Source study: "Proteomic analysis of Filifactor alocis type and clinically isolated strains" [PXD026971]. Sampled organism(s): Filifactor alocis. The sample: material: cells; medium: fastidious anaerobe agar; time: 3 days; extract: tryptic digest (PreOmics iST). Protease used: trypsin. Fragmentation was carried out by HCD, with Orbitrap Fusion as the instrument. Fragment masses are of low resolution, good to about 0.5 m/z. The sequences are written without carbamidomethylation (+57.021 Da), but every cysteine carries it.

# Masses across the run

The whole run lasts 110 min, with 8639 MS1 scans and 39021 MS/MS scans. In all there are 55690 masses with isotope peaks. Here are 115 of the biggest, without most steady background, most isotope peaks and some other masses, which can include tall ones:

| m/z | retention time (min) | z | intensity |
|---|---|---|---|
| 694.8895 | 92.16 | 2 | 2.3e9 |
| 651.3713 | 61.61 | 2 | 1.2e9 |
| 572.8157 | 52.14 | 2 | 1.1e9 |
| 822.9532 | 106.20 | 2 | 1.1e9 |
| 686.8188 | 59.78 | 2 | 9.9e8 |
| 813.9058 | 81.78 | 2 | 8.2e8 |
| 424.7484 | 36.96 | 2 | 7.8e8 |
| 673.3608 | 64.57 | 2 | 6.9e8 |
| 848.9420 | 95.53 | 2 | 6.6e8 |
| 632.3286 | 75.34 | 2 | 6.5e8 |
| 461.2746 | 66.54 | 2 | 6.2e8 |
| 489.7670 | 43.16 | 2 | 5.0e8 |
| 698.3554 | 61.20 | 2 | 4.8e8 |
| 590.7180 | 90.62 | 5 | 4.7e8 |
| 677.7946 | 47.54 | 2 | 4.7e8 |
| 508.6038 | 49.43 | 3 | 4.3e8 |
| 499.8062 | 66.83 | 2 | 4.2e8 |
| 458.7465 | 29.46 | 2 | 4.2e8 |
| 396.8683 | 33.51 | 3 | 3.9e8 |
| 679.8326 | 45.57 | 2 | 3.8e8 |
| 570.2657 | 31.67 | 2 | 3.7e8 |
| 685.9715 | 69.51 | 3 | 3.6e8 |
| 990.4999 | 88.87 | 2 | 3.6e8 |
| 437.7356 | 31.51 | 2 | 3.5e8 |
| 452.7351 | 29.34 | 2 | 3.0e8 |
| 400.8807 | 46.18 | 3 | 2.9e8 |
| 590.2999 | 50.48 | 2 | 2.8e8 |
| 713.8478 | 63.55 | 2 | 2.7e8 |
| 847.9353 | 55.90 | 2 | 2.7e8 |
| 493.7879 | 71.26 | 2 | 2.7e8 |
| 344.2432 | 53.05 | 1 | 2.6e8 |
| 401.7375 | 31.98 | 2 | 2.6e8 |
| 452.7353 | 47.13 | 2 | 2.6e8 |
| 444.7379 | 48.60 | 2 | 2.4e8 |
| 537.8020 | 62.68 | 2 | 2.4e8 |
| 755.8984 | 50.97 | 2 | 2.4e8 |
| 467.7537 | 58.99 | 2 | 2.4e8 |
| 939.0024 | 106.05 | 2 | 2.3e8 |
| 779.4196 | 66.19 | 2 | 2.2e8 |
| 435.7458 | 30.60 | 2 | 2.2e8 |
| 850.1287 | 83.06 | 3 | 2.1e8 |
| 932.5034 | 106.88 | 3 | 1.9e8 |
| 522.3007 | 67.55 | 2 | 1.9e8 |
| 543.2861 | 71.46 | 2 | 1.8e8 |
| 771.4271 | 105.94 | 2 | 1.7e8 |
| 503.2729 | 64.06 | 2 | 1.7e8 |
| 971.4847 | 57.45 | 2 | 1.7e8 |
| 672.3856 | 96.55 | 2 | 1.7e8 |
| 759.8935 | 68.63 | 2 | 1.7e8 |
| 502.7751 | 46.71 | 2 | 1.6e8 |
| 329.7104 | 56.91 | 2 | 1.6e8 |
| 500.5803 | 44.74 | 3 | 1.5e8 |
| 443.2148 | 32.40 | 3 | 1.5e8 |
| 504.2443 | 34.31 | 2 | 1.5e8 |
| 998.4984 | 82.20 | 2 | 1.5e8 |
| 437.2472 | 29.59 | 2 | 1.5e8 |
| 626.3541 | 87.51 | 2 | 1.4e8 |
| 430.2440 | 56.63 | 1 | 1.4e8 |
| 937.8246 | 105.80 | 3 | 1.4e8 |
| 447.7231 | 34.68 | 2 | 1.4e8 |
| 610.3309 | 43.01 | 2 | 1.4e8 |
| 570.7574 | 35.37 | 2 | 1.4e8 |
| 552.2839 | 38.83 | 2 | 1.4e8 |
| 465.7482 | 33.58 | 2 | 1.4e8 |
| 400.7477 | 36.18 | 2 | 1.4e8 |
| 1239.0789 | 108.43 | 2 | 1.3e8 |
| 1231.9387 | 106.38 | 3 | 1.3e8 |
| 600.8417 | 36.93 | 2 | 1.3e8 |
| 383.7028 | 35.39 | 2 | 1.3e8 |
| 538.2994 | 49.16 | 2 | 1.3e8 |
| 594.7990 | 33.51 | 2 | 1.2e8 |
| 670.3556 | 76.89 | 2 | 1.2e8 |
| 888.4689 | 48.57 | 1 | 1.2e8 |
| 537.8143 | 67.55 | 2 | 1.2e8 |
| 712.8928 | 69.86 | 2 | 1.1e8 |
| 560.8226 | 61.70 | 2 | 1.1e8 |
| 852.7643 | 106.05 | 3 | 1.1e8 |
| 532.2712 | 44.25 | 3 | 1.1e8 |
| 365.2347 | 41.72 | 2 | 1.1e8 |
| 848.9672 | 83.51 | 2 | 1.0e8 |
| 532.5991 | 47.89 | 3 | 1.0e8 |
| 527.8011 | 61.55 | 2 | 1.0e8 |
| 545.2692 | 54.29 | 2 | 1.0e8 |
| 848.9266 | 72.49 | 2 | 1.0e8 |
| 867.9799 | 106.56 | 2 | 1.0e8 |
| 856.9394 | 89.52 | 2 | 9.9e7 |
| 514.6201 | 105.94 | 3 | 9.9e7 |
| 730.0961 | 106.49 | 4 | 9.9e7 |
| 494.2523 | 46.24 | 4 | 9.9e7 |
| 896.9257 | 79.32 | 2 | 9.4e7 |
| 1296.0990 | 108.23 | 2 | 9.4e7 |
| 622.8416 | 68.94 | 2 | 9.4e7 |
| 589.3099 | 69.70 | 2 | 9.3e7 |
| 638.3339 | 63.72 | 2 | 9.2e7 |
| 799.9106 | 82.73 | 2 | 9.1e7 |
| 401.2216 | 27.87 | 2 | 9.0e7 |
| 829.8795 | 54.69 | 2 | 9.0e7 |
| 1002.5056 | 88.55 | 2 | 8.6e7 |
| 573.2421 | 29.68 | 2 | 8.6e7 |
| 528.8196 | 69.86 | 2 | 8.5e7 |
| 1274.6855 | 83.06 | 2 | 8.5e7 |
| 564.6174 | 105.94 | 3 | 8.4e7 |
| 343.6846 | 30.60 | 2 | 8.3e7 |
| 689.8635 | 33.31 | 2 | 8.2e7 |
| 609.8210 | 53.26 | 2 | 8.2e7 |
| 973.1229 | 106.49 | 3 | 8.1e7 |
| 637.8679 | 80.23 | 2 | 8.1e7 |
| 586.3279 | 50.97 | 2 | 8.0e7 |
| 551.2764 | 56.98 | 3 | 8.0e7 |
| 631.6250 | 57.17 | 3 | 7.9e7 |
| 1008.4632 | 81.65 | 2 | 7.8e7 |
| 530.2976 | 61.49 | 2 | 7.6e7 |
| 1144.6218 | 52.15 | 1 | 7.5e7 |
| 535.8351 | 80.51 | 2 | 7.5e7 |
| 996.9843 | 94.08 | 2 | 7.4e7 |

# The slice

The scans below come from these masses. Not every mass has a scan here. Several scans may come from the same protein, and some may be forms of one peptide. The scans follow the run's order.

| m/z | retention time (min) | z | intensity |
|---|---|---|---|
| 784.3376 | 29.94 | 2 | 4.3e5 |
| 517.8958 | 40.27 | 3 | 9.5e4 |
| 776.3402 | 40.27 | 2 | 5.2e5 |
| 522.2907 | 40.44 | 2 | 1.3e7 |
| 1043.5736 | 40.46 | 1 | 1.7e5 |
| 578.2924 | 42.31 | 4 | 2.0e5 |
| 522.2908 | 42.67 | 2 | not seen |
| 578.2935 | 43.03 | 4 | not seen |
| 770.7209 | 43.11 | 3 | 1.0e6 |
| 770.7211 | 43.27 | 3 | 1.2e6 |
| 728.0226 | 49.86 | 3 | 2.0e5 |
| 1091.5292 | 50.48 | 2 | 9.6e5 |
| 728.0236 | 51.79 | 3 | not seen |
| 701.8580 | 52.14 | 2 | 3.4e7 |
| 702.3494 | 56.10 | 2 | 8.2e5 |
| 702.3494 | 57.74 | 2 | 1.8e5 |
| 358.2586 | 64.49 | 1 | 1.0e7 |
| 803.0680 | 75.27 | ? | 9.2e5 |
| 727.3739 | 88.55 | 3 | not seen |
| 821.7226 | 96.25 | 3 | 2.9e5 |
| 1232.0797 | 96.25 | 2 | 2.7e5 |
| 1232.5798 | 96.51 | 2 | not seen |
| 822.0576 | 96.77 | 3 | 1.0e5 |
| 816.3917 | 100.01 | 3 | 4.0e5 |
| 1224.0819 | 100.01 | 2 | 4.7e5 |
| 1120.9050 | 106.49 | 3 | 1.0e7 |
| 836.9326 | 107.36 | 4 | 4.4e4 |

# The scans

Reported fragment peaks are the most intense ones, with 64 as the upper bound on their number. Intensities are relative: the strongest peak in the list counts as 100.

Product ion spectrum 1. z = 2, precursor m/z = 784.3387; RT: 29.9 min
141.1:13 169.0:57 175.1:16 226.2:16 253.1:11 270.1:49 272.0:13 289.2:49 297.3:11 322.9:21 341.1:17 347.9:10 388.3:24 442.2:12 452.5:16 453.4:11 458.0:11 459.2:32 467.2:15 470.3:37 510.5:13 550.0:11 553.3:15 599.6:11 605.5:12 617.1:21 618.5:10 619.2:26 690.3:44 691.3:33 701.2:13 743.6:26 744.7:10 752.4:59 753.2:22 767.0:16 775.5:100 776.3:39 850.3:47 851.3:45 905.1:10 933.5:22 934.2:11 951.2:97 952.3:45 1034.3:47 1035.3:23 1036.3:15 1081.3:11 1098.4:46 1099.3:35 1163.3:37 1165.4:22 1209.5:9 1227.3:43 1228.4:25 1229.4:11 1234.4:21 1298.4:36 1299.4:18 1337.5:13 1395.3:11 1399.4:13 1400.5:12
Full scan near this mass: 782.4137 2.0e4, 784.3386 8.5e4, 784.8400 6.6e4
Fragment annotation: 141.1 = a2, 169.0 = b2, 175.1 = y1, 253.1 = b3-17, 270.1 = b3, 289.2 = y2, 341.1 = b4, 388.3 = y3, 442.2 = y4-17 or a5, 459.2 = y4, 467.2 = y8-18^2, 470.3 = b5, 617.1 = b6, 619.2 = y5, 690.3 = y6, 775.5 = p-18^2, 850.3 = y7, 951.2 = y8, 952.3 = y8 M+1, 1081.3 = y9-17 or a10, 1098.4 = y9, 1099.3 = y9 M+1, 1227.3 = y10, 1228.4 = y10 M+1, 1298.4 = y11, 1299.4 = y11 M+1
Peptide: PATAEM(+15.99)TCACAVNR
Conf.: near certain
Protein: 2,4-diaminopentanoate dehydrogenase C-terminal domain-containing protein (HMPREF0389_01077, D6GQV1)

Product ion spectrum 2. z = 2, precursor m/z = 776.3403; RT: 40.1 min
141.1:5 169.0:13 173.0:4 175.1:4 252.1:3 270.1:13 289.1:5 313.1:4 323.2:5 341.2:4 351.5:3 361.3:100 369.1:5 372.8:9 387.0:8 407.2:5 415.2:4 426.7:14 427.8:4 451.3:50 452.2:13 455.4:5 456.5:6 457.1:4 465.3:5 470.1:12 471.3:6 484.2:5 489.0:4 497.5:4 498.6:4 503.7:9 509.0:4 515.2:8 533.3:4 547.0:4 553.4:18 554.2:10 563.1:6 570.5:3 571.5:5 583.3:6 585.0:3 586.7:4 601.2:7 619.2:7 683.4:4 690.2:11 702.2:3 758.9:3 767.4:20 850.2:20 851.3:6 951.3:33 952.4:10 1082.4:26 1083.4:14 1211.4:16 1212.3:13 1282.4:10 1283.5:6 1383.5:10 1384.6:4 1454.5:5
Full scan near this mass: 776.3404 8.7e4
Against scan 1, the neutral mass is about 16.00 Da lighter. Shared peaks include that scan's b4, b5, y1, y2, y5, y6, y7 and y8. Shifted by that mass: scan 1's y9 to 1082.4, y10 to 1211.4, y11 to 1282.4.
Fragment annotation: 141.1 = a2, 169.0 = b2, 175.1 = y1, 252.1 = b3-18, 270.1 = b3, 289.1 = y2, 313.1 = a4, 323.2 = b4-18, 341.2 = b4, 470.1 = b5, 583.3 = b6-18, 619.2 = y5, 690.2 = y6, 702.2 = b7, 767.4 = p-18^2, 850.2 = y7, 851.3 = y7 M+1, 951.3 = y8, 952.4 = y8 M+1, 1082.4 = y9, 1083.4 = y9 M+1, 1211.4 = y10, 1212.3 = y10 M+1, 1282.4 = y11, 1283.5 = y11 M+1, 1383.5 = y12, 1384.6 = y12 M+1, 1454.5 = y13
Peptide: PATAEMTCACAVNR
Conf.: near certain
Protein: 2,4-diaminopentanoate dehydrogenase C-terminal domain-containing protein (HMPREF0389_01077, D6GQV1)

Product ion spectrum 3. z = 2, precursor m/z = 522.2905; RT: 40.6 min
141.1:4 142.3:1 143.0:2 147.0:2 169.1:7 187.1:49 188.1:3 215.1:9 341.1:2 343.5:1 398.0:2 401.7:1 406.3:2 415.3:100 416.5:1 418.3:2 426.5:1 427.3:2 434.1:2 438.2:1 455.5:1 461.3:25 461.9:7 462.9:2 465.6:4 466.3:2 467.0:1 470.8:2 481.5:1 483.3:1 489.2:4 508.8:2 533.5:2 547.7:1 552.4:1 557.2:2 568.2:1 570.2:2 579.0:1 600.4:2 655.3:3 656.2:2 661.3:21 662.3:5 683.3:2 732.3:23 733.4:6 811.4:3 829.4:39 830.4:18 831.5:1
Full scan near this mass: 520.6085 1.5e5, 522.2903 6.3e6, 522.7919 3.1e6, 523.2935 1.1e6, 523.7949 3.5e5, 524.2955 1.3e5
Fragment annotation: 147.0 = y1, 187.1 = a2, 215.1 = b2, 415.3 = y9^2, 418.3 = y4, 489.2 = y5, 661.3 = y7, 662.3 = y7 M+1, 732.3 = y8, 733.4 = y8 M+1, 811.4 = y9-18, 829.4 = y9, 830.4 = y9 M+1
Peptide: TIPAGDATGLK
Conf.: near certain
Protein: 2,4-diaminopentanoate dehydrogenase C-terminal domain-containing protein (HMPREF0389_01077, D6GQV1)

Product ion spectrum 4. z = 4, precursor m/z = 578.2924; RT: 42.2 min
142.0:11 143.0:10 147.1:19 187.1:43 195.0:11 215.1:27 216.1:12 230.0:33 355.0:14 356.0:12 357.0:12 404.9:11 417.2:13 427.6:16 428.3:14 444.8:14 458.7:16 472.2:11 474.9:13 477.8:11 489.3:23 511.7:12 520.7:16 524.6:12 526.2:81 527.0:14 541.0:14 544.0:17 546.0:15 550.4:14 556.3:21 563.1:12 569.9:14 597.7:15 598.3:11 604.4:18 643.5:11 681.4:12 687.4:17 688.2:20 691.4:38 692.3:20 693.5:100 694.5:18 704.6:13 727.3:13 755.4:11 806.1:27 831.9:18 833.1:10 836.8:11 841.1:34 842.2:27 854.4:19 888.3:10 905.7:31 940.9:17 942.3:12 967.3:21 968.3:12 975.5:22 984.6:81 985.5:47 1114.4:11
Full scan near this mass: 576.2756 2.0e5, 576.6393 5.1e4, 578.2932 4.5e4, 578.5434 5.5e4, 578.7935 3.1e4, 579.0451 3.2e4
Fragment annotation: 147.1 = y1, 187.1 = a2, 215.1 = b2, 489.3 = y4, 511.7 = b10-18^2, 520.7 = b10^2, 604.4 = y5, 691.4 = y6, 692.3 = y6 M+1, 704.6 = y12^2, 841.1 = y15^2, 854.4 = y7, 905.7 = y16^2, 940.9 = y17^2, 984.6 = y18^2
Peptide: ITQSAEATTHSTDLYSDTLKK
Conf.: near certain
Protein: 2,4-diaminopentanoate dehydrogenase C-terminal domain-containing protein (HMPREF0389_01077, D6GQV1)

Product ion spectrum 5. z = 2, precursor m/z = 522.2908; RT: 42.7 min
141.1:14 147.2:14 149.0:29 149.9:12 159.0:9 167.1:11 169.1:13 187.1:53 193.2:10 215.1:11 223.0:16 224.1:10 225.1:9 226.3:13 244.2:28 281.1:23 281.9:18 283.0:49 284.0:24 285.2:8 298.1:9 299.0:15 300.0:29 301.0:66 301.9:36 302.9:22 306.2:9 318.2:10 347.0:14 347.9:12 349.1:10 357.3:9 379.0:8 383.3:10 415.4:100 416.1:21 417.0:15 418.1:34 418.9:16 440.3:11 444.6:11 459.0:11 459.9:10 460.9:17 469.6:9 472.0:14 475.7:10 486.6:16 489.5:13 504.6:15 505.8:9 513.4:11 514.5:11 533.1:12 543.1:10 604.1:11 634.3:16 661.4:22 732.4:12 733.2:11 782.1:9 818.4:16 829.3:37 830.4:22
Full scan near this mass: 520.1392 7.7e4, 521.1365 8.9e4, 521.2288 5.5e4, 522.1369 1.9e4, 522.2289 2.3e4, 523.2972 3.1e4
Same precursor as scan 3, but 2 min later. The peaks in common include that scan's b2, y1, y4, y7, y8, y9 and y9^2.
Fragment annotation: 147.2 = y1, 187.1 = a2, 215.1 = b2, 299.0 = y3-18, 383.3 = b4, 415.4 = y9^2, 418.1 = y4, 513.4 = p-18^2, 604.1 = y6, 661.4 = y7, 732.4 = y8, 829.3 = y9, 830.4 = y9 M+1
Peptide: TIPAGDATGLK
Conf.: near certain
Protein: 2,4-diaminopentanoate dehydrogenase C-terminal domain-containing protein (HMPREF0389_01077, D6GQV1)

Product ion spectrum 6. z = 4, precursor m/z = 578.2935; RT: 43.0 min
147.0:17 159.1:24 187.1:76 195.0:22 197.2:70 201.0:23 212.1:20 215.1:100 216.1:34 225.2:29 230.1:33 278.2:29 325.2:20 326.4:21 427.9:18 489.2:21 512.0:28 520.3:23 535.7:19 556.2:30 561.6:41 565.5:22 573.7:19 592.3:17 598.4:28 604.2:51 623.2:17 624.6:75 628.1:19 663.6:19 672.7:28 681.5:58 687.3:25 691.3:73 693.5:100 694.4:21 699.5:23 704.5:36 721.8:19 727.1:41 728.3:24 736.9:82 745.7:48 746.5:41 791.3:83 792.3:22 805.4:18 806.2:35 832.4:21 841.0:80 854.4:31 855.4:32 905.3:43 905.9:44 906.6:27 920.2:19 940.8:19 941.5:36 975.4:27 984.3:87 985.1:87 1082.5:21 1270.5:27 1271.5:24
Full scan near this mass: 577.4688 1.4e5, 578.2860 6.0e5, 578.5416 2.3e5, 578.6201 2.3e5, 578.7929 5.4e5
The same precursor as scan 4. Shared peaks include that scan's y5, y6, y7, y12^2, y15^2, y16^2, y17^2 and y18^2.
Fragment annotation: 147.0 = y1, 187.1 = a2, 215.1 = b2, 325.2 = b3-18, 427.9 = y7^2, 489.2 = y4, 512.0 = b10-18^2, 573.7 = p-18^4, 592.3 = y10^2, 604.2 = y5, 672.7 = b13^2, 691.3 = y6, 699.5 = y19^3, 704.5 = y12^2, 805.4 = y14^2, 841.0 = y15^2, 854.4 = y7, 905.9 = y16^2, 940.8 = y17^2, 975.4 = y18-18^2, 984.3 = y18^2, 1082.5 = y9 or b20^2, 1270.5 = y11, 1271.5 = y11 M+1
Peptide: ITQSAEATTHSTDLYSDTLKK
Conf.: near certain
Protein: 2,4-diaminopentanoate dehydrogenase C-terminal domain-containing protein (HMPREF0389_01077, D6GQV1)

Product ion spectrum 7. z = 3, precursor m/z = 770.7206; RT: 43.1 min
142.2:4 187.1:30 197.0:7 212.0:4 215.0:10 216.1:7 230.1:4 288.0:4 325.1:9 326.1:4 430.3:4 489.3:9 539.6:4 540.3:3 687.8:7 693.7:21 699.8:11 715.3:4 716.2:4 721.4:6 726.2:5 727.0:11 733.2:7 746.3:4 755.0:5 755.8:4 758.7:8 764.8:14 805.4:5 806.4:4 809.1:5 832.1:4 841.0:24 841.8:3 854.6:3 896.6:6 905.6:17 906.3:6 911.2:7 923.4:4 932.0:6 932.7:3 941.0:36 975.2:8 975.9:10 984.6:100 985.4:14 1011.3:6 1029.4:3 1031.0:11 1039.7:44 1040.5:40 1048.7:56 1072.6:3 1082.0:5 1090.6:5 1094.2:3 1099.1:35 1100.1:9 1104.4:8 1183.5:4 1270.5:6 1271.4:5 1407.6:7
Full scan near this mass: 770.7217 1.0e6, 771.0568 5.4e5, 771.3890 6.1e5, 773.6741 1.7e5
The same neutral mass as scan 4, in a different charge state. Shared peaks include that scan's b2, y4, y15^2, y16^2, y17^2 and y18^2.
Fragment annotation: 187.1 = a2, 197.0 = b2-18, 215.0 = b2, 325.1 = b3-18, 430.3 = b4, 489.3 = y4, 727.0 = y20-18^3, 755.0 = y13^2, 764.8 = p-18^3, 805.4 = y14^2, 841.0 = y15^2, 905.6 = y16^2, 941.0 = y17^2, 975.9 = y18-17^2 or y18-18^2, 984.6 = y18^2, 1039.7 = y19-18^2, 1048.7 = y19^2, 1099.1 = y20^2, 1183.5 = y10, 1270.5 = y11, 1271.4 = y11 M+1, 1407.6 = y12
Peptide: ITQSAEATTHSTDLYSDTLKK
Conf.: near certain
Protein: 2,4-diaminopentanoate dehydrogenase C-terminal domain-containing protein (HMPREF0389_01077, D6GQV1)

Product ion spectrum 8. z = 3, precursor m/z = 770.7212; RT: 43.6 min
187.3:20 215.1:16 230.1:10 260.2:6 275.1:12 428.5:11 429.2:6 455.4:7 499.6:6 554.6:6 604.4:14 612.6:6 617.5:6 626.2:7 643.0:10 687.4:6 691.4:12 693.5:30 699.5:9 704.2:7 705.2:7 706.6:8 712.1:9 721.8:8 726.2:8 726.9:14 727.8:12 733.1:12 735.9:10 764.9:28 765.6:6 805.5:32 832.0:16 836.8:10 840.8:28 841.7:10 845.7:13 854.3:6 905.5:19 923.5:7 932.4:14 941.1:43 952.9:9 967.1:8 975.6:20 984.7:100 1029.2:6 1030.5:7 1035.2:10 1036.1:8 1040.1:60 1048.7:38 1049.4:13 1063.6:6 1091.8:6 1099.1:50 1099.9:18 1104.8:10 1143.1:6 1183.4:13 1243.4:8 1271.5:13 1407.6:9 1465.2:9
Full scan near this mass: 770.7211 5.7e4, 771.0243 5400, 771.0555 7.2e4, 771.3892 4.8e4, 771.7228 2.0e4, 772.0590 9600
The same neutral mass as scan 4, at another charge. Shared peaks include that scan's y5, y6, y7, y12^2, y15^2, y16^2, y17^2 and y18^2.
Fragment annotation: 215.1 = b2, 275.1 = y2, 604.4 = y5, 691.4 = y6, 699.5 = y19^3, 704.2 = y12^2, 733.1 = y20^3, 764.9 = p-18^3, 805.5 = y14^2, 832.0 = y15-18^2, 840.8 = y15^2, 854.3 = y7, 905.5 = y16^2, 941.1 = y17^2, 952.9 = b18-18^2, 975.6 = y18-18^2, 984.7 = y18^2, 1048.7 = y19^2, 1099.1 = y20^2, 1183.4 = y10, 1407.6 = y12
Peptide: ITQSAEATTHSTDLYSDTLKK
Conf.: near certain
Protein: 2,4-diaminopentanoate dehydrogenase C-terminal domain-containing protein (HMPREF0389_01077, D6GQV1)

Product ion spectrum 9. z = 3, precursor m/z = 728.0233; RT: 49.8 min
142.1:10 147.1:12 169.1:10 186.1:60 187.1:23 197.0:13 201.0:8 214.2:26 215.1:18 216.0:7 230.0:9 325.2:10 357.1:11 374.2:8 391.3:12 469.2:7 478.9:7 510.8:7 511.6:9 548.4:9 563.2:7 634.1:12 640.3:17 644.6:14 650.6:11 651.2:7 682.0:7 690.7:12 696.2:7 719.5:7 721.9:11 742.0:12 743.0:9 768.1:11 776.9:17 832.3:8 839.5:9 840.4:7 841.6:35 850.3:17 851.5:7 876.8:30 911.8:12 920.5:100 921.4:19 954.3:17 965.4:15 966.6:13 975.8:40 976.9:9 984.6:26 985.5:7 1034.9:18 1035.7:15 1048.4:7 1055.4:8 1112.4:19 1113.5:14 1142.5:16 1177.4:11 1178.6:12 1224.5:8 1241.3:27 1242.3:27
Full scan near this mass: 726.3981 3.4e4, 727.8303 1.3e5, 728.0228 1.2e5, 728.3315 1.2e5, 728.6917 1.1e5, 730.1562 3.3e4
Against scan 7, the neutral mass is about 128.09 Da lighter. Moved by the same mass, divided by the ion's charge: that scan's y10 to 1055.4 (y9 here), y11 to 1142.5 (y10 here), y15^2 to 776.9 (y14^2 here), y16^2 to 841.6 (y15^2 here), y17^2 to 876.8 (y16^2 here).
Fragment annotation: 147.1 = y1, 197.0 = b2-18, 325.2 = b3-18, 563.2 = y5, 640.3 = y11^2, 682.0 = y12-18^2, 690.7 = y12^2 or y19^3, 776.9 = y14^2, 839.5 = y7, 841.6 = y15^2, 876.8 = y16^2, 920.5 = y17^2, 954.3 = y8, 975.8 = y18-18^2 or y18-17^2, 984.6 = y18^2, 1034.9 = y19^2, 1055.4 = y9, 1142.5 = y10
Peptide: ITQSAEATTHSTDLYSDTLK
Conf.: near certain
Protein: 2,4-diaminopentanoate dehydrogenase C-terminal domain-containing protein (HMPREF0389_01077, D6GQV1)

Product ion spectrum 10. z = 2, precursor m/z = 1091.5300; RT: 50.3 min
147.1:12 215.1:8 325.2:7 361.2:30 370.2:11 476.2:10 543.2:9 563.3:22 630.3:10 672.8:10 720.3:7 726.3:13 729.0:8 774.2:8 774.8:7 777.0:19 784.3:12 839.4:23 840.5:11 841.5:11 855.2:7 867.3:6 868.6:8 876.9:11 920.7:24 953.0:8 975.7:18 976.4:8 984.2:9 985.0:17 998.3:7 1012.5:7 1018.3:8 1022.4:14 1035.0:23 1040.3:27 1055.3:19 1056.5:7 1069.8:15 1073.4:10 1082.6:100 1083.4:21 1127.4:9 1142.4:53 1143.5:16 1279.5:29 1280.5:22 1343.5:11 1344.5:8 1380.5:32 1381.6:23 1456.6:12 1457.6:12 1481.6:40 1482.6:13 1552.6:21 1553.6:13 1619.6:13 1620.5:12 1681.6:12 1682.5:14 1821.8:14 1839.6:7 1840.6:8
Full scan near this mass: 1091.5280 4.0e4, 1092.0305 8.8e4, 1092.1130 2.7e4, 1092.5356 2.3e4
The same neutral mass as scan 9, at another charge and at about the same time. Recurring here: scan 9's y5, y7, y9, y10, y14^2, y16^2, y17^2 and y19^2.
Fragment annotation: 147.1 = y1, 215.1 = b2, 325.2 = b3-18, 361.2 = y3, 476.2 = y4, 563.3 = y5, 630.3 = b6, 726.3 = y6, 777.0 = y14^2, 784.3 = b8-18, 839.4 = y7, 840.5 = y7 M+1, 876.9 = y16^2, 920.7 = y17^2, 953.0 = b18-18^2, 1012.5 = a10, 1018.3 = b19^2, 1022.4 = b10-18, 1035.0 = y19^2, 1040.3 = b10, 1055.3 = y9, 1082.6 = p-18^2, 1127.4 = b11, 1142.4 = y10, 1143.5 = y10 M+1, 1279.5 = y11, 1280.5 = y11 M+1, 1343.5 = b13, 1344.5 = b13 M+1, 1380.5 = y12, 1381.6 = y12 M+1, 1456.6 = b14, 1457.6 = b14 M+1, 1481.6 = y13, 1482.6 = y13 M+1, 1552.6 = y14, 1553.6 = y14 M+1, 1619.6 = b15, 1620.5 = b15 M+1, 1681.6 = y15, 1682.5 = y15 M+1, 1821.8 = b17 or y17-18, 1839.6 = y17, 1840.6 = y17 M+1
Peptide: ITQSAEATTHSTDLYSDTLK
Conf.: near certain
Protein: 2,4-diaminopentanoate dehydrogenase C-terminal domain-containing protein (HMPREF0389_01077, D6GQV1)

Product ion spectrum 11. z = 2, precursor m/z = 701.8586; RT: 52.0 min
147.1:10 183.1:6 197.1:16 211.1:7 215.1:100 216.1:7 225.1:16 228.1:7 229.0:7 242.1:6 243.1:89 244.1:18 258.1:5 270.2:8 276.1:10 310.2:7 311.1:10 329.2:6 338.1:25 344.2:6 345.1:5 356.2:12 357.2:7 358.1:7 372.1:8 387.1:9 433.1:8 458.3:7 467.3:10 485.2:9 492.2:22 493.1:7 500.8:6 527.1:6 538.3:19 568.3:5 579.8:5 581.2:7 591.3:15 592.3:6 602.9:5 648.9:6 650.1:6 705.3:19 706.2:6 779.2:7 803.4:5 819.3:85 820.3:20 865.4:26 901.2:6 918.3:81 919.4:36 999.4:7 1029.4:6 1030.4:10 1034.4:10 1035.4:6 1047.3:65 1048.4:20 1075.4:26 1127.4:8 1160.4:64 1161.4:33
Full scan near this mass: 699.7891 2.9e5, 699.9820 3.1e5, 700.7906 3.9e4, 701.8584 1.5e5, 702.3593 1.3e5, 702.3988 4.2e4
Fragment annotation: 147.1 = y1, 215.1 = a2, 225.1 = b2-18, 243.1 = b2, 258.1 = y2-18, 276.1 = y2, 338.1 = b3-18, 356.2 = b3, 387.1 = y3-18, 467.3 = b4-18, 485.2 = b4, 492.2 = y4, 493.1 = y4 M+1, 591.3 = y5, 592.3 = y5 M+1, 705.3 = y6, 706.2 = y6 M+1, 819.3 = y7, 820.3 = y7 M+1, 918.3 = y8, 919.4 = y8 M+1, 1029.4 = y9-18, 1030.4 = y9-17, 1047.3 = y9, 1048.4 = y9 M+1, 1127.4 = b10, 1160.4 = y10, 1161.4 = y10 M+1
Peptide: EILEVNNVSEEK
Conf.: near certain
Protein: 2,4-diaminopentanoate dehydrogenase C-terminal domain-containing protein (HMPREF0389_01077, D6GQV1)

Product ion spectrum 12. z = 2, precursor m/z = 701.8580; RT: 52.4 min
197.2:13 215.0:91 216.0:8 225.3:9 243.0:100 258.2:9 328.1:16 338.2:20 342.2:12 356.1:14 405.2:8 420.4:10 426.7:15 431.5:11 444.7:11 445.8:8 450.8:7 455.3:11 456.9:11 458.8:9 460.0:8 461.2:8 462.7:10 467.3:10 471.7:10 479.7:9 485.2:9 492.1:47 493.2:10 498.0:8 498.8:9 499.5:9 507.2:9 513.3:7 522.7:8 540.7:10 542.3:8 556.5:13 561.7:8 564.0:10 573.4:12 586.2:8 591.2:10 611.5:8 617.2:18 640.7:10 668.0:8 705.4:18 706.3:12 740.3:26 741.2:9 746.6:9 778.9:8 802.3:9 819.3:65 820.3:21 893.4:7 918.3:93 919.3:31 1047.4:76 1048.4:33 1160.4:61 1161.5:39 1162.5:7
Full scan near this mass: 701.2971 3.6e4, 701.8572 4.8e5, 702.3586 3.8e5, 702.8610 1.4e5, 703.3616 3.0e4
Same precursor as scan 11 and at about the same time. Shared peaks include scan 11's b3, b4, y4, y5, y7, y8, y9 and y10.
Fragment annotation: 215.0 = a2, 243.0 = b2, 328.1 = a3, 338.2 = b3-18, 356.1 = b3, 405.2 = y3, 450.8 = y8-18^2, 467.3 = b4-18, 485.2 = b4, 492.1 = y4, 493.2 = y4 M+1, 591.2 = y5, 802.3 = y7-17, 819.3 = y7, 820.3 = y7 M+1, 893.4 = b8-18, 918.3 = y8, 919.3 = y8 M+1, 1047.4 = y9, 1048.4 = y9 M+1, 1160.4 = y10, 1161.5 = y10 M+1
Peptide: EILEVNNVSEEK
Conf.: near certain
Protein: 2,4-diaminopentanoate dehydrogenase C-terminal domain-containing protein (HMPREF0389_01077, D6GQV1)

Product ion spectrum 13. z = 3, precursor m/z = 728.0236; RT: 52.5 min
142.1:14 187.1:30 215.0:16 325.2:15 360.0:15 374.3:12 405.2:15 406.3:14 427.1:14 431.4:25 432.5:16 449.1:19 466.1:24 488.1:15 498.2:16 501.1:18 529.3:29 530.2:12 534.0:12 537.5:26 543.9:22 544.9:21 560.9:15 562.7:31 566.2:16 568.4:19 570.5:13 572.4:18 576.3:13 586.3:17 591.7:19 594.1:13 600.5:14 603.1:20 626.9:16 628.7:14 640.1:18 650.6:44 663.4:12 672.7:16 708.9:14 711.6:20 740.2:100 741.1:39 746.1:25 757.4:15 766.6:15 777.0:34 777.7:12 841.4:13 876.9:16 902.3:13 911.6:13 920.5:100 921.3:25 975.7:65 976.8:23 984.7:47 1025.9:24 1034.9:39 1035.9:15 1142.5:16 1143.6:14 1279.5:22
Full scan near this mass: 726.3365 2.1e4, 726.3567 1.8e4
Same precursor as scan 9, but 3 min later. The peaks in common include that scan's y10, y14^2, y15^2, y16^2, y17^2, y18^2 and y19^2.
Fragment annotation: 187.1 = a2, 215.0 = b2, 325.2 = b3-18, 663.4 = b13-18^2, 672.7 = b13^2, 777.0 = y14^2, 841.4 = y15^2, 876.9 = y16^2, 911.6 = b17^2 or y17-18^2, 920.5 = y17^2, 984.7 = y18^2, 1034.9 = y19^2, 1142.5 = y10, 1279.5 = y11
Peptide: ITQSAEATTHSTDLYSDTLK
Conf.: near certain
Protein: 2,4-diaminopentanoate dehydrogenase C-terminal domain-containing protein (HMPREF0389_01077, D6GQV1)

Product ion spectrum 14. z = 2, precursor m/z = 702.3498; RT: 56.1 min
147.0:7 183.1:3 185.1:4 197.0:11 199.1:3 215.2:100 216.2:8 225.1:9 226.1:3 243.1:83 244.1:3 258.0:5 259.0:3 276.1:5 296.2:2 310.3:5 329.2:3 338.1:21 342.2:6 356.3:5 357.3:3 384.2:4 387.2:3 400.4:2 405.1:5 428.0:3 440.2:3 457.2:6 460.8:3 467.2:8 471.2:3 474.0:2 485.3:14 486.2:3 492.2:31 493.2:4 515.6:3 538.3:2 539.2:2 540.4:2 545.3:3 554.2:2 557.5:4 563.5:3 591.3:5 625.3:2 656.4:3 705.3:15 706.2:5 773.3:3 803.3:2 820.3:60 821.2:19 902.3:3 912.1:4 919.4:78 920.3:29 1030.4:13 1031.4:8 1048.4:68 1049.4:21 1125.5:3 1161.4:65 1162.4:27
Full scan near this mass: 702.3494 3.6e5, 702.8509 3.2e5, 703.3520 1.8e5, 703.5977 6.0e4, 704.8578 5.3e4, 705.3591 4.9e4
Compared with scan 11, this peptide measures about 0.98 Da heavier. Recurring here: scan 11's b2, b3, b4, y1, y2, y4, y5 and y6.
Fragment annotation: 147.0 = y1, 215.2 = a2, 225.1 = b2-18, 243.1 = b2, 258.0 = y2-18, 276.1 = y2, 338.1 = b3-18, 356.3 = b3, 387.2 = y3-18, 405.1 = y3, 457.2 = a4, 467.2 = b4-18, 485.3 = b4, 486.2 = b4 M+1, 492.2 = y4, 493.2 = y4 M+1, 591.3 = y5, 705.3 = y6, 706.2 = y6 M+1, 803.3 = y7-17, 820.3 = y7, 821.2 = y7 M+1, 902.3 = y8-17, 919.4 = y8, 920.3 = y8 M+1, 1030.4 = y9-18, 1048.4 = y9, 1049.4 = y9 M+1, 1161.4 = y10, 1162.4 = y10 M+1
Peptide: EILEVN(+0.98)NVSEEK
Conf.: likely
Close rivals: EILEVNN(+0.98)VSEEK, long shot
Protein: 2,4-diaminopentanoate dehydrogenase C-terminal domain-containing protein (HMPREF0389_01077, D6GQV1)

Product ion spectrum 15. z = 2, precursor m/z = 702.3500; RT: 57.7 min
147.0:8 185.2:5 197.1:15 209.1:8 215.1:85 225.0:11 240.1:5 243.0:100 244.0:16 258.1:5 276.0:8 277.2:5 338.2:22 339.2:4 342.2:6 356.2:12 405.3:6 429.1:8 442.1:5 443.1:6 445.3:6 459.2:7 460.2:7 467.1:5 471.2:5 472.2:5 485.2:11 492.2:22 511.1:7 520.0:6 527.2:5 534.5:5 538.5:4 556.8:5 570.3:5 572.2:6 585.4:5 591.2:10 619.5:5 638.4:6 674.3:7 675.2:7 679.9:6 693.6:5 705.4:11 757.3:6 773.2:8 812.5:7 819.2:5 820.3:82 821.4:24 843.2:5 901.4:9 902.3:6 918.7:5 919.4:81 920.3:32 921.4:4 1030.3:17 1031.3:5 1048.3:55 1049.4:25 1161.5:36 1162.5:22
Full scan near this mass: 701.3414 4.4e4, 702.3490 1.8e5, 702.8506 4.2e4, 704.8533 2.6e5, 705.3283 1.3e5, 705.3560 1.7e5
Against scan 11, this peptide measures about 0.98 Da heavier. The peaks in common include that scan's b2, b3, b4, y1, y2, y4, y5 and y6.
Fragment annotation: 147.0 = y1, 215.1 = a2, 225.0 = b2-18, 243.0 = b2, 258.1 = y2-18, 276.0 = y2, 338.2 = b3-18, 356.2 = b3, 467.1 = b4-18, 485.2 = b4, 492.2 = y4, 591.2 = y5, 705.4 = y6, 820.3 = y7, 821.4 = y7 M+1, 901.4 = y8-18, 919.4 = y8, 920.3 = y8 M+1, 1030.3 = y9-18, 1048.3 = y9, 1049.4 = y9 M+1, 1161.5 = y10, 1162.5 = y10 M+1
Peptide: EILEVN(+0.98)NVSEEK
Conf.: likely
Close rivals: EILEVNN(+0.98)VSEEK, long shot
Protein: 2,4-diaminopentanoate dehydrogenase C-terminal domain-containing protein (HMPREF0389_01077, D6GQV1)

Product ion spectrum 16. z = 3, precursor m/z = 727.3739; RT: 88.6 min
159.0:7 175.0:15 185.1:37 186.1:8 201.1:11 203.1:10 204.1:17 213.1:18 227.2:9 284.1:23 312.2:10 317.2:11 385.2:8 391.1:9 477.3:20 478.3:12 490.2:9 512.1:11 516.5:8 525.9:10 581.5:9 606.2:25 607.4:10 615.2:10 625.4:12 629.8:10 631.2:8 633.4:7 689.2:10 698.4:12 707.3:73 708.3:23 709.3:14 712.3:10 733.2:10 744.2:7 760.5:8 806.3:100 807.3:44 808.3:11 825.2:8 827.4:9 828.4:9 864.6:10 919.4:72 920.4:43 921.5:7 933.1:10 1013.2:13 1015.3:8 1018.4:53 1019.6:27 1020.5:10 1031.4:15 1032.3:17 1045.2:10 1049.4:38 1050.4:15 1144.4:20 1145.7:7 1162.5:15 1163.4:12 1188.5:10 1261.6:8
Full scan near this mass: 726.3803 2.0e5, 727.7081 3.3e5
Fragment annotation: 159.0 = y3^2, 175.0 = a2, 185.1 = b2-18, 203.1 = b2, 204.1 = y2, 284.1 = b3-18, 317.2 = y3 or b6^2, 385.2 = b4-18, 477.3 = y4, 606.2 = y5, 607.4 = y5 M+1, 615.2 = b6-18, 631.2 = b12^2, 633.4 = b6, 689.2 = y6-18, 707.3 = y6, 708.3 = y6 M+1, 806.3 = y7, 807.3 = y7 M+1, 919.4 = y8, 920.4 = y8 M+1, 1018.4 = y9, 1019.6 = y9 M+1, 1049.4 = b10, 1050.4 = b10 M+1, 1144.4 = b11-18, 1162.5 = b11, 1163.4 = b11 M+1, 1188.5 = y11, 1261.6 = b12
Peptide: TTVTTETEEGIVIVTECIGK
Conf.: near certain
Protein: 2,4-diaminopentanoate dehydrogenase C-terminal domain-containing protein (HMPREF0389_01077, D6GQV1)

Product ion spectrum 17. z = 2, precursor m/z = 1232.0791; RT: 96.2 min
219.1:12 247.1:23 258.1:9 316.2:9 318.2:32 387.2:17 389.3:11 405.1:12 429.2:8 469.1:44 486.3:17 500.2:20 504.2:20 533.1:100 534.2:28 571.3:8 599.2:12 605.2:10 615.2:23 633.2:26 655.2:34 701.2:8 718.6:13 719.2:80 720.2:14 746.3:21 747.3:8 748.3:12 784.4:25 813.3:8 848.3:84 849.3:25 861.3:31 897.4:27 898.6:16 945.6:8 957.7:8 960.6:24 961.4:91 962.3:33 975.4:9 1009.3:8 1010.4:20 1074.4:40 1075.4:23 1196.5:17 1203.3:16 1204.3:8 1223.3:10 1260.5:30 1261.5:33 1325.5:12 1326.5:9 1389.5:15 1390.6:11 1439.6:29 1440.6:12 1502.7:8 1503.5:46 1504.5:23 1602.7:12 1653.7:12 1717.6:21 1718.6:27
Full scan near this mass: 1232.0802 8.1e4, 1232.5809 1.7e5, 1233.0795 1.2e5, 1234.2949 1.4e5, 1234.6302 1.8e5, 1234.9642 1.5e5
Fragment annotation: 219.1 = a2, 247.1 = b2, 318.2 = b3, 389.3 = b4, 486.3 = b5-18, 504.2 = b5, 533.1 = y4, 534.2 = y4 M+1, 605.2 = a6, 615.2 = b6-18, 633.2 = b6, 701.2 = y6-18, 719.2 = y6, 720.2 = y6 M+1, 746.3 = b7, 747.3 = b7 M+1, 848.3 = y7, 849.3 = y7 M+1, 861.3 = b8, 960.6 = b9, 961.4 = y8, 962.3 = y8 M+1, 1074.4 = b10 or y9, 1203.3 = b11, 1204.3 = b11 M+1, 1223.3 = p-18^2, 1260.5 = y10, 1389.5 = y11 or b12, 1502.7 = b13, 1503.5 = y12, 1504.5 = y12 M+1, 1602.7 = y13, 1717.6 = y14, 1718.6 = y14 M+1
Peptide: VFAADEIDVNEWIIEGEPNM(+15.99)R
Conf.: near certain
Protein: 2,4-diaminopentanoate dehydrogenase C-terminal domain-containing protein (HMPREF0389_01077, D6GQV1)

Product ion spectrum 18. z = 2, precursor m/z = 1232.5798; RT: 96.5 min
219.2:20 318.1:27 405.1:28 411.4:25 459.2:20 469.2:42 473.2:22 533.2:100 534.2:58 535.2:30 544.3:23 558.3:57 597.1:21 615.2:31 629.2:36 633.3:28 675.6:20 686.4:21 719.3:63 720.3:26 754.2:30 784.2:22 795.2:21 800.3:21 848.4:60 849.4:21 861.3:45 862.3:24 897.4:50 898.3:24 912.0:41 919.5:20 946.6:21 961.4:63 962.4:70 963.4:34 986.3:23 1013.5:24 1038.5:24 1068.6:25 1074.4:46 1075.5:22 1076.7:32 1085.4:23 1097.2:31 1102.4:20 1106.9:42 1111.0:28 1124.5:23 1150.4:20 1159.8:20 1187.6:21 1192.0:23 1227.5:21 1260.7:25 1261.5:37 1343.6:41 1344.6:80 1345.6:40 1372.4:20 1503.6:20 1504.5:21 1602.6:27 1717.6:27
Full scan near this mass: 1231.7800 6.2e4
Fragment annotation: 219.2 = a2, 318.1 = b3, 533.2 = y4, 615.2 = b6-18, 633.3 = b6, 686.4 = y11-18^2, 719.3 = y6, 720.3 = y6 M+1, 848.4 = y7, 849.4 = y7 M+1, 861.3 = b8, 862.3 = b8 M+1, 961.4 = y8, 1074.4 = y9 or b10, 1260.7 = y10, 1503.6 = y12, 1504.5 = y12 M+1, 1602.6 = y13
Peptide: VFAADEIDVNEWIIEGEPNM(+15.99)R with an M+1 precursor
Conf.: near certain
Protein: 2,4-diaminopentanoate dehydrogenase C-terminal domain-containing protein (HMPREF0389_01077, D6GQV1)

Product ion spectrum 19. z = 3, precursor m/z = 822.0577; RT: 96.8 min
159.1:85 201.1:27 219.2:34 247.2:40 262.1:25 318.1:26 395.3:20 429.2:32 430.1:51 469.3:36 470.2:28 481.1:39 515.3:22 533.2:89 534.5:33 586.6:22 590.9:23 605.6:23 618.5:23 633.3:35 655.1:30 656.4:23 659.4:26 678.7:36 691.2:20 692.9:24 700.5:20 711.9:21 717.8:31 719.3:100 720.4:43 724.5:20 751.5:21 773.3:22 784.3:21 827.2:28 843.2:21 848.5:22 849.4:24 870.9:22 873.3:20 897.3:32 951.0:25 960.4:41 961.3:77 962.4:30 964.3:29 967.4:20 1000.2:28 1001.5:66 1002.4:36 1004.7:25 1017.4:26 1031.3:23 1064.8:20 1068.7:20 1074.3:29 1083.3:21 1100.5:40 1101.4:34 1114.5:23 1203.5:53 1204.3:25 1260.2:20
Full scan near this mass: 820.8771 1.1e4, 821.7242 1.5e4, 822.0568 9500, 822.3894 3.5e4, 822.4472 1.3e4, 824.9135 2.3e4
Fragment annotation: 159.1 = imm W, 247.2 = b2, 318.1 = b3, 515.3 = y4-18, 533.2 = y4, 633.3 = b6, 719.3 = y6, 720.4 = y6 M+1, 848.5 = y7, 873.3 = b15^2, 960.4 = b9, 961.3 = y8, 962.4 = y8 M+1, 1074.3 = b10 or y9, 1203.5 = b11, 1204.3 = b11 M+1
Peptide: VFAADEIDVNEWIIEGEPNM(+15.99)R with an M+1 precursor
Conf.: near certain
Protein: 2,4-diaminopentanoate dehydrogenase C-terminal domain-containing protein (HMPREF0389_01077, D6GQV1)

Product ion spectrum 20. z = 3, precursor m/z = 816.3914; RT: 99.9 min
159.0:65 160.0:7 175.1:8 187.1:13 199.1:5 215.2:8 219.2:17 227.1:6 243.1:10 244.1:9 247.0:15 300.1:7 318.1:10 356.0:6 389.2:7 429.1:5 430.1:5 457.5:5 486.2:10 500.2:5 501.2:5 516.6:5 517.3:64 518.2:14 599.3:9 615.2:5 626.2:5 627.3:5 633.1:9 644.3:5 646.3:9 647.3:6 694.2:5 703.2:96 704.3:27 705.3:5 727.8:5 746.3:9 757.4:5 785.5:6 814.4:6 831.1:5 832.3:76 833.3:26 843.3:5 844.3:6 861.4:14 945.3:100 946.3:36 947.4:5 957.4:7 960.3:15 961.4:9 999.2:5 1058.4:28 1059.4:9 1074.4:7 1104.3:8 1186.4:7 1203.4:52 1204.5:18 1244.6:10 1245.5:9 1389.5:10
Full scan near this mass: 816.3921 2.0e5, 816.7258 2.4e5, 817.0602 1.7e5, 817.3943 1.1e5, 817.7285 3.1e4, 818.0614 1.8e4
Relative to scan 17, this peptide measures about 15.99 Da lighter. The peaks in common include scan 17's b2, b3, b4, b6, b7, b8, b9 and b11. Moved by the same mass: scan 17's y4 to 517.3, y6 to 703.2, y7 to 832.3, y8 to 945.3, y10 to 1244.6.
Fragment annotation: 159.0 = imm W, 175.1 = y1, 219.2 = a2, 247.0 = b2, 300.1 = b3-18, 318.1 = b3, 389.2 = b4, 486.2 = b5-18, 500.2 = y4-17, 517.3 = y4, 518.2 = y4 M+1, 615.2 = b6-18, 633.1 = b6, 646.3 = y5, 703.2 = y6, 704.3 = y6 M+1, 746.3 = b7, 832.3 = y7, 833.3 = y7 M+1, 843.3 = b8-18, 861.4 = b8, 945.3 = y8, 946.3 = y8 M+1, 960.3 = b9, 961.4 = b9 M+1, 1058.4 = y9, 1059.4 = y9 M+1, 1074.4 = b10, 1186.4 = b11-17, 1203.4 = b11, 1204.5 = b11 M+1, 1244.6 = y10, 1245.5 = y10 M+1, 1389.5 = b12
Peptide: VFAADEIDVNEWIIEGEPNMR
Conf.: near certain
Protein: 2,4-diaminopentanoate dehydrogenase C-terminal domain-containing protein (HMPREF0389_01077, D6GQV1)

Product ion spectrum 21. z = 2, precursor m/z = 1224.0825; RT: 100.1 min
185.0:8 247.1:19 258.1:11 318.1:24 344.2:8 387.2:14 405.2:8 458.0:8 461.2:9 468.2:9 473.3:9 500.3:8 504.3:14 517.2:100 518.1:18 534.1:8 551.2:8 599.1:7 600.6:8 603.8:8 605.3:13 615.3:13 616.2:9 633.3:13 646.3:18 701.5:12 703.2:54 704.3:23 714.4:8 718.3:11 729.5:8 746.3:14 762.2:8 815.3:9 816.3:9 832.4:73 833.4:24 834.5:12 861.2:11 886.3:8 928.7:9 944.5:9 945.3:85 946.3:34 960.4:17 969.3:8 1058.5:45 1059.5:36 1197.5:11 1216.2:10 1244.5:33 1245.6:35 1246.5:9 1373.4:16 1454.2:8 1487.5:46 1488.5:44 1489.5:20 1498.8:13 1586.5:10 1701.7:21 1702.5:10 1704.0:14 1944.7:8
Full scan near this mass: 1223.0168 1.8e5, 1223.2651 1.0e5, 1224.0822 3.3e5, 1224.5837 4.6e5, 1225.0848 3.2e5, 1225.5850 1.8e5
The same neutral mass as scan 20, in a different charge state and at about the same time. Shared peaks include scan 20's b9, y4, y5, y6, y7, y8, y9 and y10.
Fragment annotation: 247.1 = b2, 318.1 = b3, 500.3 = y4-17, 504.3 = b5, 517.2 = y4, 518.1 = y4 M+1, 605.3 = a6, 615.3 = b6-18, 633.3 = b6, 646.3 = y5, 703.2 = y6, 704.3 = y6 M+1, 718.3 = a7, 746.3 = b7, 815.3 = y7-17, 832.4 = y7, 861.2 = b8, 945.3 = y8, 946.3 = y8 M+1, 960.4 = b9, 1058.5 = y9, 1059.5 = y9 M+1, 1244.5 = y10, 1373.4 = y11, 1487.5 = y12, 1488.5 = y12 M+1, 1586.5 = y13, 1701.7 = y14, 1702.5 = y14 M+1
Peptide: VFAADEIDVNEWIIEGEPNMR
Conf.: near certain
Protein: 2,4-diaminopentanoate dehydrogenase C-terminal domain-containing protein (HMPREF0389_01077, D6GQV1)

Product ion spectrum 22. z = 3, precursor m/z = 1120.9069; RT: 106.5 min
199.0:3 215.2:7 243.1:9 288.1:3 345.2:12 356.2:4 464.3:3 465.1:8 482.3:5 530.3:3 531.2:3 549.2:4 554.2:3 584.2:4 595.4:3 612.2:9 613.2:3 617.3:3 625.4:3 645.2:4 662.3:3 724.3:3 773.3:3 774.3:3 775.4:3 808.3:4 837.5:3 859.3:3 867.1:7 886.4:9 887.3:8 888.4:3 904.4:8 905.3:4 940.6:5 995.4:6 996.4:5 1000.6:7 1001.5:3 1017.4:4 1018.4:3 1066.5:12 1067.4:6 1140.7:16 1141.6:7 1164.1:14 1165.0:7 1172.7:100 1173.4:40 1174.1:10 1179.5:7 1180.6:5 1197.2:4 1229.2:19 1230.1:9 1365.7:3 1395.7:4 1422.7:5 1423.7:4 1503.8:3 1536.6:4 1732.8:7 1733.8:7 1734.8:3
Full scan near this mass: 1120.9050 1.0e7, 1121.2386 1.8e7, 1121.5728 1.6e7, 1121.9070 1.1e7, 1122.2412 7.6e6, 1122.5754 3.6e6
Fragment annotation: 243.1 = b2, 345.2 = y3, 356.2 = b3, 465.1 = y4-17, 482.3 = y4, 554.2 = b5-18, 595.4 = y5, 724.3 = y6, 837.5 = y7, 867.1 = y16^2, 886.4 = b8-18, 904.4 = b8, 905.3 = b8 M+1, 940.6 = y17^2, 995.4 = y9, 996.4 = y9 M+1, 1017.4 = b9, 1018.4 = b9 M+1, 1066.5 = y10, 1067.4 = y10 M+1, 1164.1 = y21-17^2 or y21-18^2, 1172.7 = y21^2, 1179.5 = y11, 1180.6 = y11 M+1, 1229.2 = y22^2, 1365.7 = y12, 1422.7 = y13, 1423.7 = y13 M+1, 1536.6 = y14, 1732.8 = y16, 1733.8 = y16 M+1
Peptide: ELISEANFLPGYM(+15.99)FPVNGWIASALELHPTK
Conf.: near certain
Protein: 2,4-diaminopentanoate dehydrogenase C-terminal domain-containing protein (HMPREF0389_01077, D6GQV1)

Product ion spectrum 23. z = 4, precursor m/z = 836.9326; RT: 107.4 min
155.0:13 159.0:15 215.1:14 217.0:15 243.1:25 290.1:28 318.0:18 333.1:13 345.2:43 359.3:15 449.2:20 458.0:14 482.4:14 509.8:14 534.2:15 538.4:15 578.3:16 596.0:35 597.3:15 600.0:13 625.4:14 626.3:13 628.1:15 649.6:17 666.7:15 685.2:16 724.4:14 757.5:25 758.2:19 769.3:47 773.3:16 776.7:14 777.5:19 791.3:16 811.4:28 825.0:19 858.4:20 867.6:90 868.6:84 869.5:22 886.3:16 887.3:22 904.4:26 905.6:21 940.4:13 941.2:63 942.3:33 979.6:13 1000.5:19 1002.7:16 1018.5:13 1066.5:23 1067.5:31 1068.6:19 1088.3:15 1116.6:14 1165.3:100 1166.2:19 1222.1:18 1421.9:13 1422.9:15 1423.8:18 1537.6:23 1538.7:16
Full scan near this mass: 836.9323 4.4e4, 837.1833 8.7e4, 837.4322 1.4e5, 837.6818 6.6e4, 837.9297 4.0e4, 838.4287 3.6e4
Compared with scan 22, the neutral mass is about 16.00 Da lighter. Recurring here: scan 22's b2, b8, y3, y4, y6, y10, y13 and y17^2.
Fragment annotation: 159.0 = imm W, 215.1 = a2, 243.1 = b2, 345.2 = y3, 482.4 = y4, 578.3 = y5-17 or y16^3, 724.4 = y6, 757.5 = b7, 769.3 = y14^2, 904.4 = b8, 940.4 = y17^2, 1000.5 = b9-17, 1066.5 = y10, 1422.9 = y13
Peptide: ELISEANFLPGYMFPVNGWIASALELHPTK
Conf.: very likely
Protein: 2,4-diaminopentanoate dehydrogenase C-terminal domain-containing protein (HMPREF0389_01077, D6GQV1)

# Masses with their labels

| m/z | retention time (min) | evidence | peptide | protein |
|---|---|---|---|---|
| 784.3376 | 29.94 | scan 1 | PATAEM(+15.99)TCACAVNR | 2,4-diaminopentanoate dehydrogenase C-terminal domain-containing protein (D6GQV1) |
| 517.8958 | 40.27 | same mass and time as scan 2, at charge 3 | PATAEMTCACAVNR | 2,4-diaminopentanoate dehydrogenase C-terminal domain-containing protein (D6GQV1) |
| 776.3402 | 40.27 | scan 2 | PATAEMTCACAVNR | 2,4-diaminopentanoate dehydrogenase C-terminal domain-containing protein (D6GQV1) |
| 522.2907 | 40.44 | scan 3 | TIPAGDATGLK | 2,4-diaminopentanoate dehydrogenase C-terminal domain-containing protein (D6GQV1) |
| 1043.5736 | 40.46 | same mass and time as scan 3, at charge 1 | TIPAGDATGLK | 2,4-diaminopentanoate dehydrogenase C-terminal domain-containing protein (D6GQV1) |
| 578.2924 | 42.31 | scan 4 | ITQSAEATTHSTDLYSDTLKK | 2,4-diaminopentanoate dehydrogenase C-terminal domain-containing protein (D6GQV1) |
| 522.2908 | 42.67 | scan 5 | TIPAGDATGLK | 2,4-diaminopentanoate dehydrogenase C-terminal domain-containing protein (D6GQV1) |
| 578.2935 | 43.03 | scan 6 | ITQSAEATTHSTDLYSDTLKK | 2,4-diaminopentanoate dehydrogenase C-terminal domain-containing protein (D6GQV1) |
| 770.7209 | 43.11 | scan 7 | ITQSAEATTHSTDLYSDTLKK | 2,4-diaminopentanoate dehydrogenase C-terminal domain-containing protein (D6GQV1) |
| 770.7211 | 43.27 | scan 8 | ITQSAEATTHSTDLYSDTLKK | 2,4-diaminopentanoate dehydrogenase C-terminal domain-containing protein (D6GQV1) |
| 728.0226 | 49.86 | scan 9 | ITQSAEATTHSTDLYSDTLK | 2,4-diaminopentanoate dehydrogenase C-terminal domain-containing protein (D6GQV1) |
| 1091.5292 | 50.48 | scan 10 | ITQSAEATTHSTDLYSDTLK | 2,4-diaminopentanoate dehydrogenase C-terminal domain-containing protein (D6GQV1) |
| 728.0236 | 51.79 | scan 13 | ITQSAEATTHSTDLYSDTLK | 2,4-diaminopentanoate dehydrogenase C-terminal domain-containing protein (D6GQV1) |
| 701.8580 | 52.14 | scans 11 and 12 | EILEVNNVSEEK | 2,4-diaminopentanoate dehydrogenase C-terminal domain-containing protein (D6GQV1) |
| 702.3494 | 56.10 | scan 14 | EILEVN(+0.98)NVSEEK (site uncertain) | 2,4-diaminopentanoate dehydrogenase C-terminal domain-containing protein (D6GQV1) |
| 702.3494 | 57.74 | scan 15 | EILEVN(+0.98)NVSEEK (site uncertain) | 2,4-diaminopentanoate dehydrogenase C-terminal domain-containing protein (D6GQV1) |
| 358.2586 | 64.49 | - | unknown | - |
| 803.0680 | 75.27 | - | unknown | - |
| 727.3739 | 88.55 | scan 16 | TTVTTETEEGIVIVTECIGK | 2,4-diaminopentanoate dehydrogenase C-terminal domain-containing protein (D6GQV1) |
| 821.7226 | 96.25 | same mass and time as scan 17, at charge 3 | VFAADEIDVNEWIIEGEPNM(+15.99)R | 2,4-diaminopentanoate dehydrogenase C-terminal domain-containing protein (D6GQV1) |
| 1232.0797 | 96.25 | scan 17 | VFAADEIDVNEWIIEGEPNM(+15.99)R | 2,4-diaminopentanoate dehydrogenase C-terminal domain-containing protein (D6GQV1) |
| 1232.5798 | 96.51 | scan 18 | VFAADEIDVNEWIIEGEPNM(+15.99)R with an M+1 precursor | 2,4-diaminopentanoate dehydrogenase C-terminal domain-containing protein (D6GQV1) |
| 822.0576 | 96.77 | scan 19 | VFAADEIDVNEWIIEGEPNM(+15.99)R with an M+1 precursor | 2,4-diaminopentanoate dehydrogenase C-terminal domain-containing protein (D6GQV1) |
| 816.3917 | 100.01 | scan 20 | VFAADEIDVNEWIIEGEPNMR | 2,4-diaminopentanoate dehydrogenase C-terminal domain-containing protein (D6GQV1) |
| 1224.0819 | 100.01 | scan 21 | VFAADEIDVNEWIIEGEPNMR | 2,4-diaminopentanoate dehydrogenase C-terminal domain-containing protein (D6GQV1) |
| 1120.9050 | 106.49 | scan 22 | ELISEANFLPGYM(+15.99)FPVNGWIASALELHPTK | 2,4-diaminopentanoate dehydrogenase C-terminal domain-containing protein (D6GQV1) |
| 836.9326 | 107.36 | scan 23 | ELISEANFLPGYMFPVNGWIASALELHPTK | 2,4-diaminopentanoate dehydrogenase C-terminal domain-containing protein (D6GQV1) |

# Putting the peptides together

- Scans 1, 2, 3, 4, 5, 6, 7, 8, 9, 10, 11, 12, 13, 14, 15, 16, 17, 18, 19, 20, 21, 22 and 23: 8 peptides of 2,4-diaminopentanoate dehydrogenase C-terminal domain-containing protein (HMPREF0389_01077, D6GQV1). These scans cover residues 186-197, 200-302 and 308-321 of its 348 residues.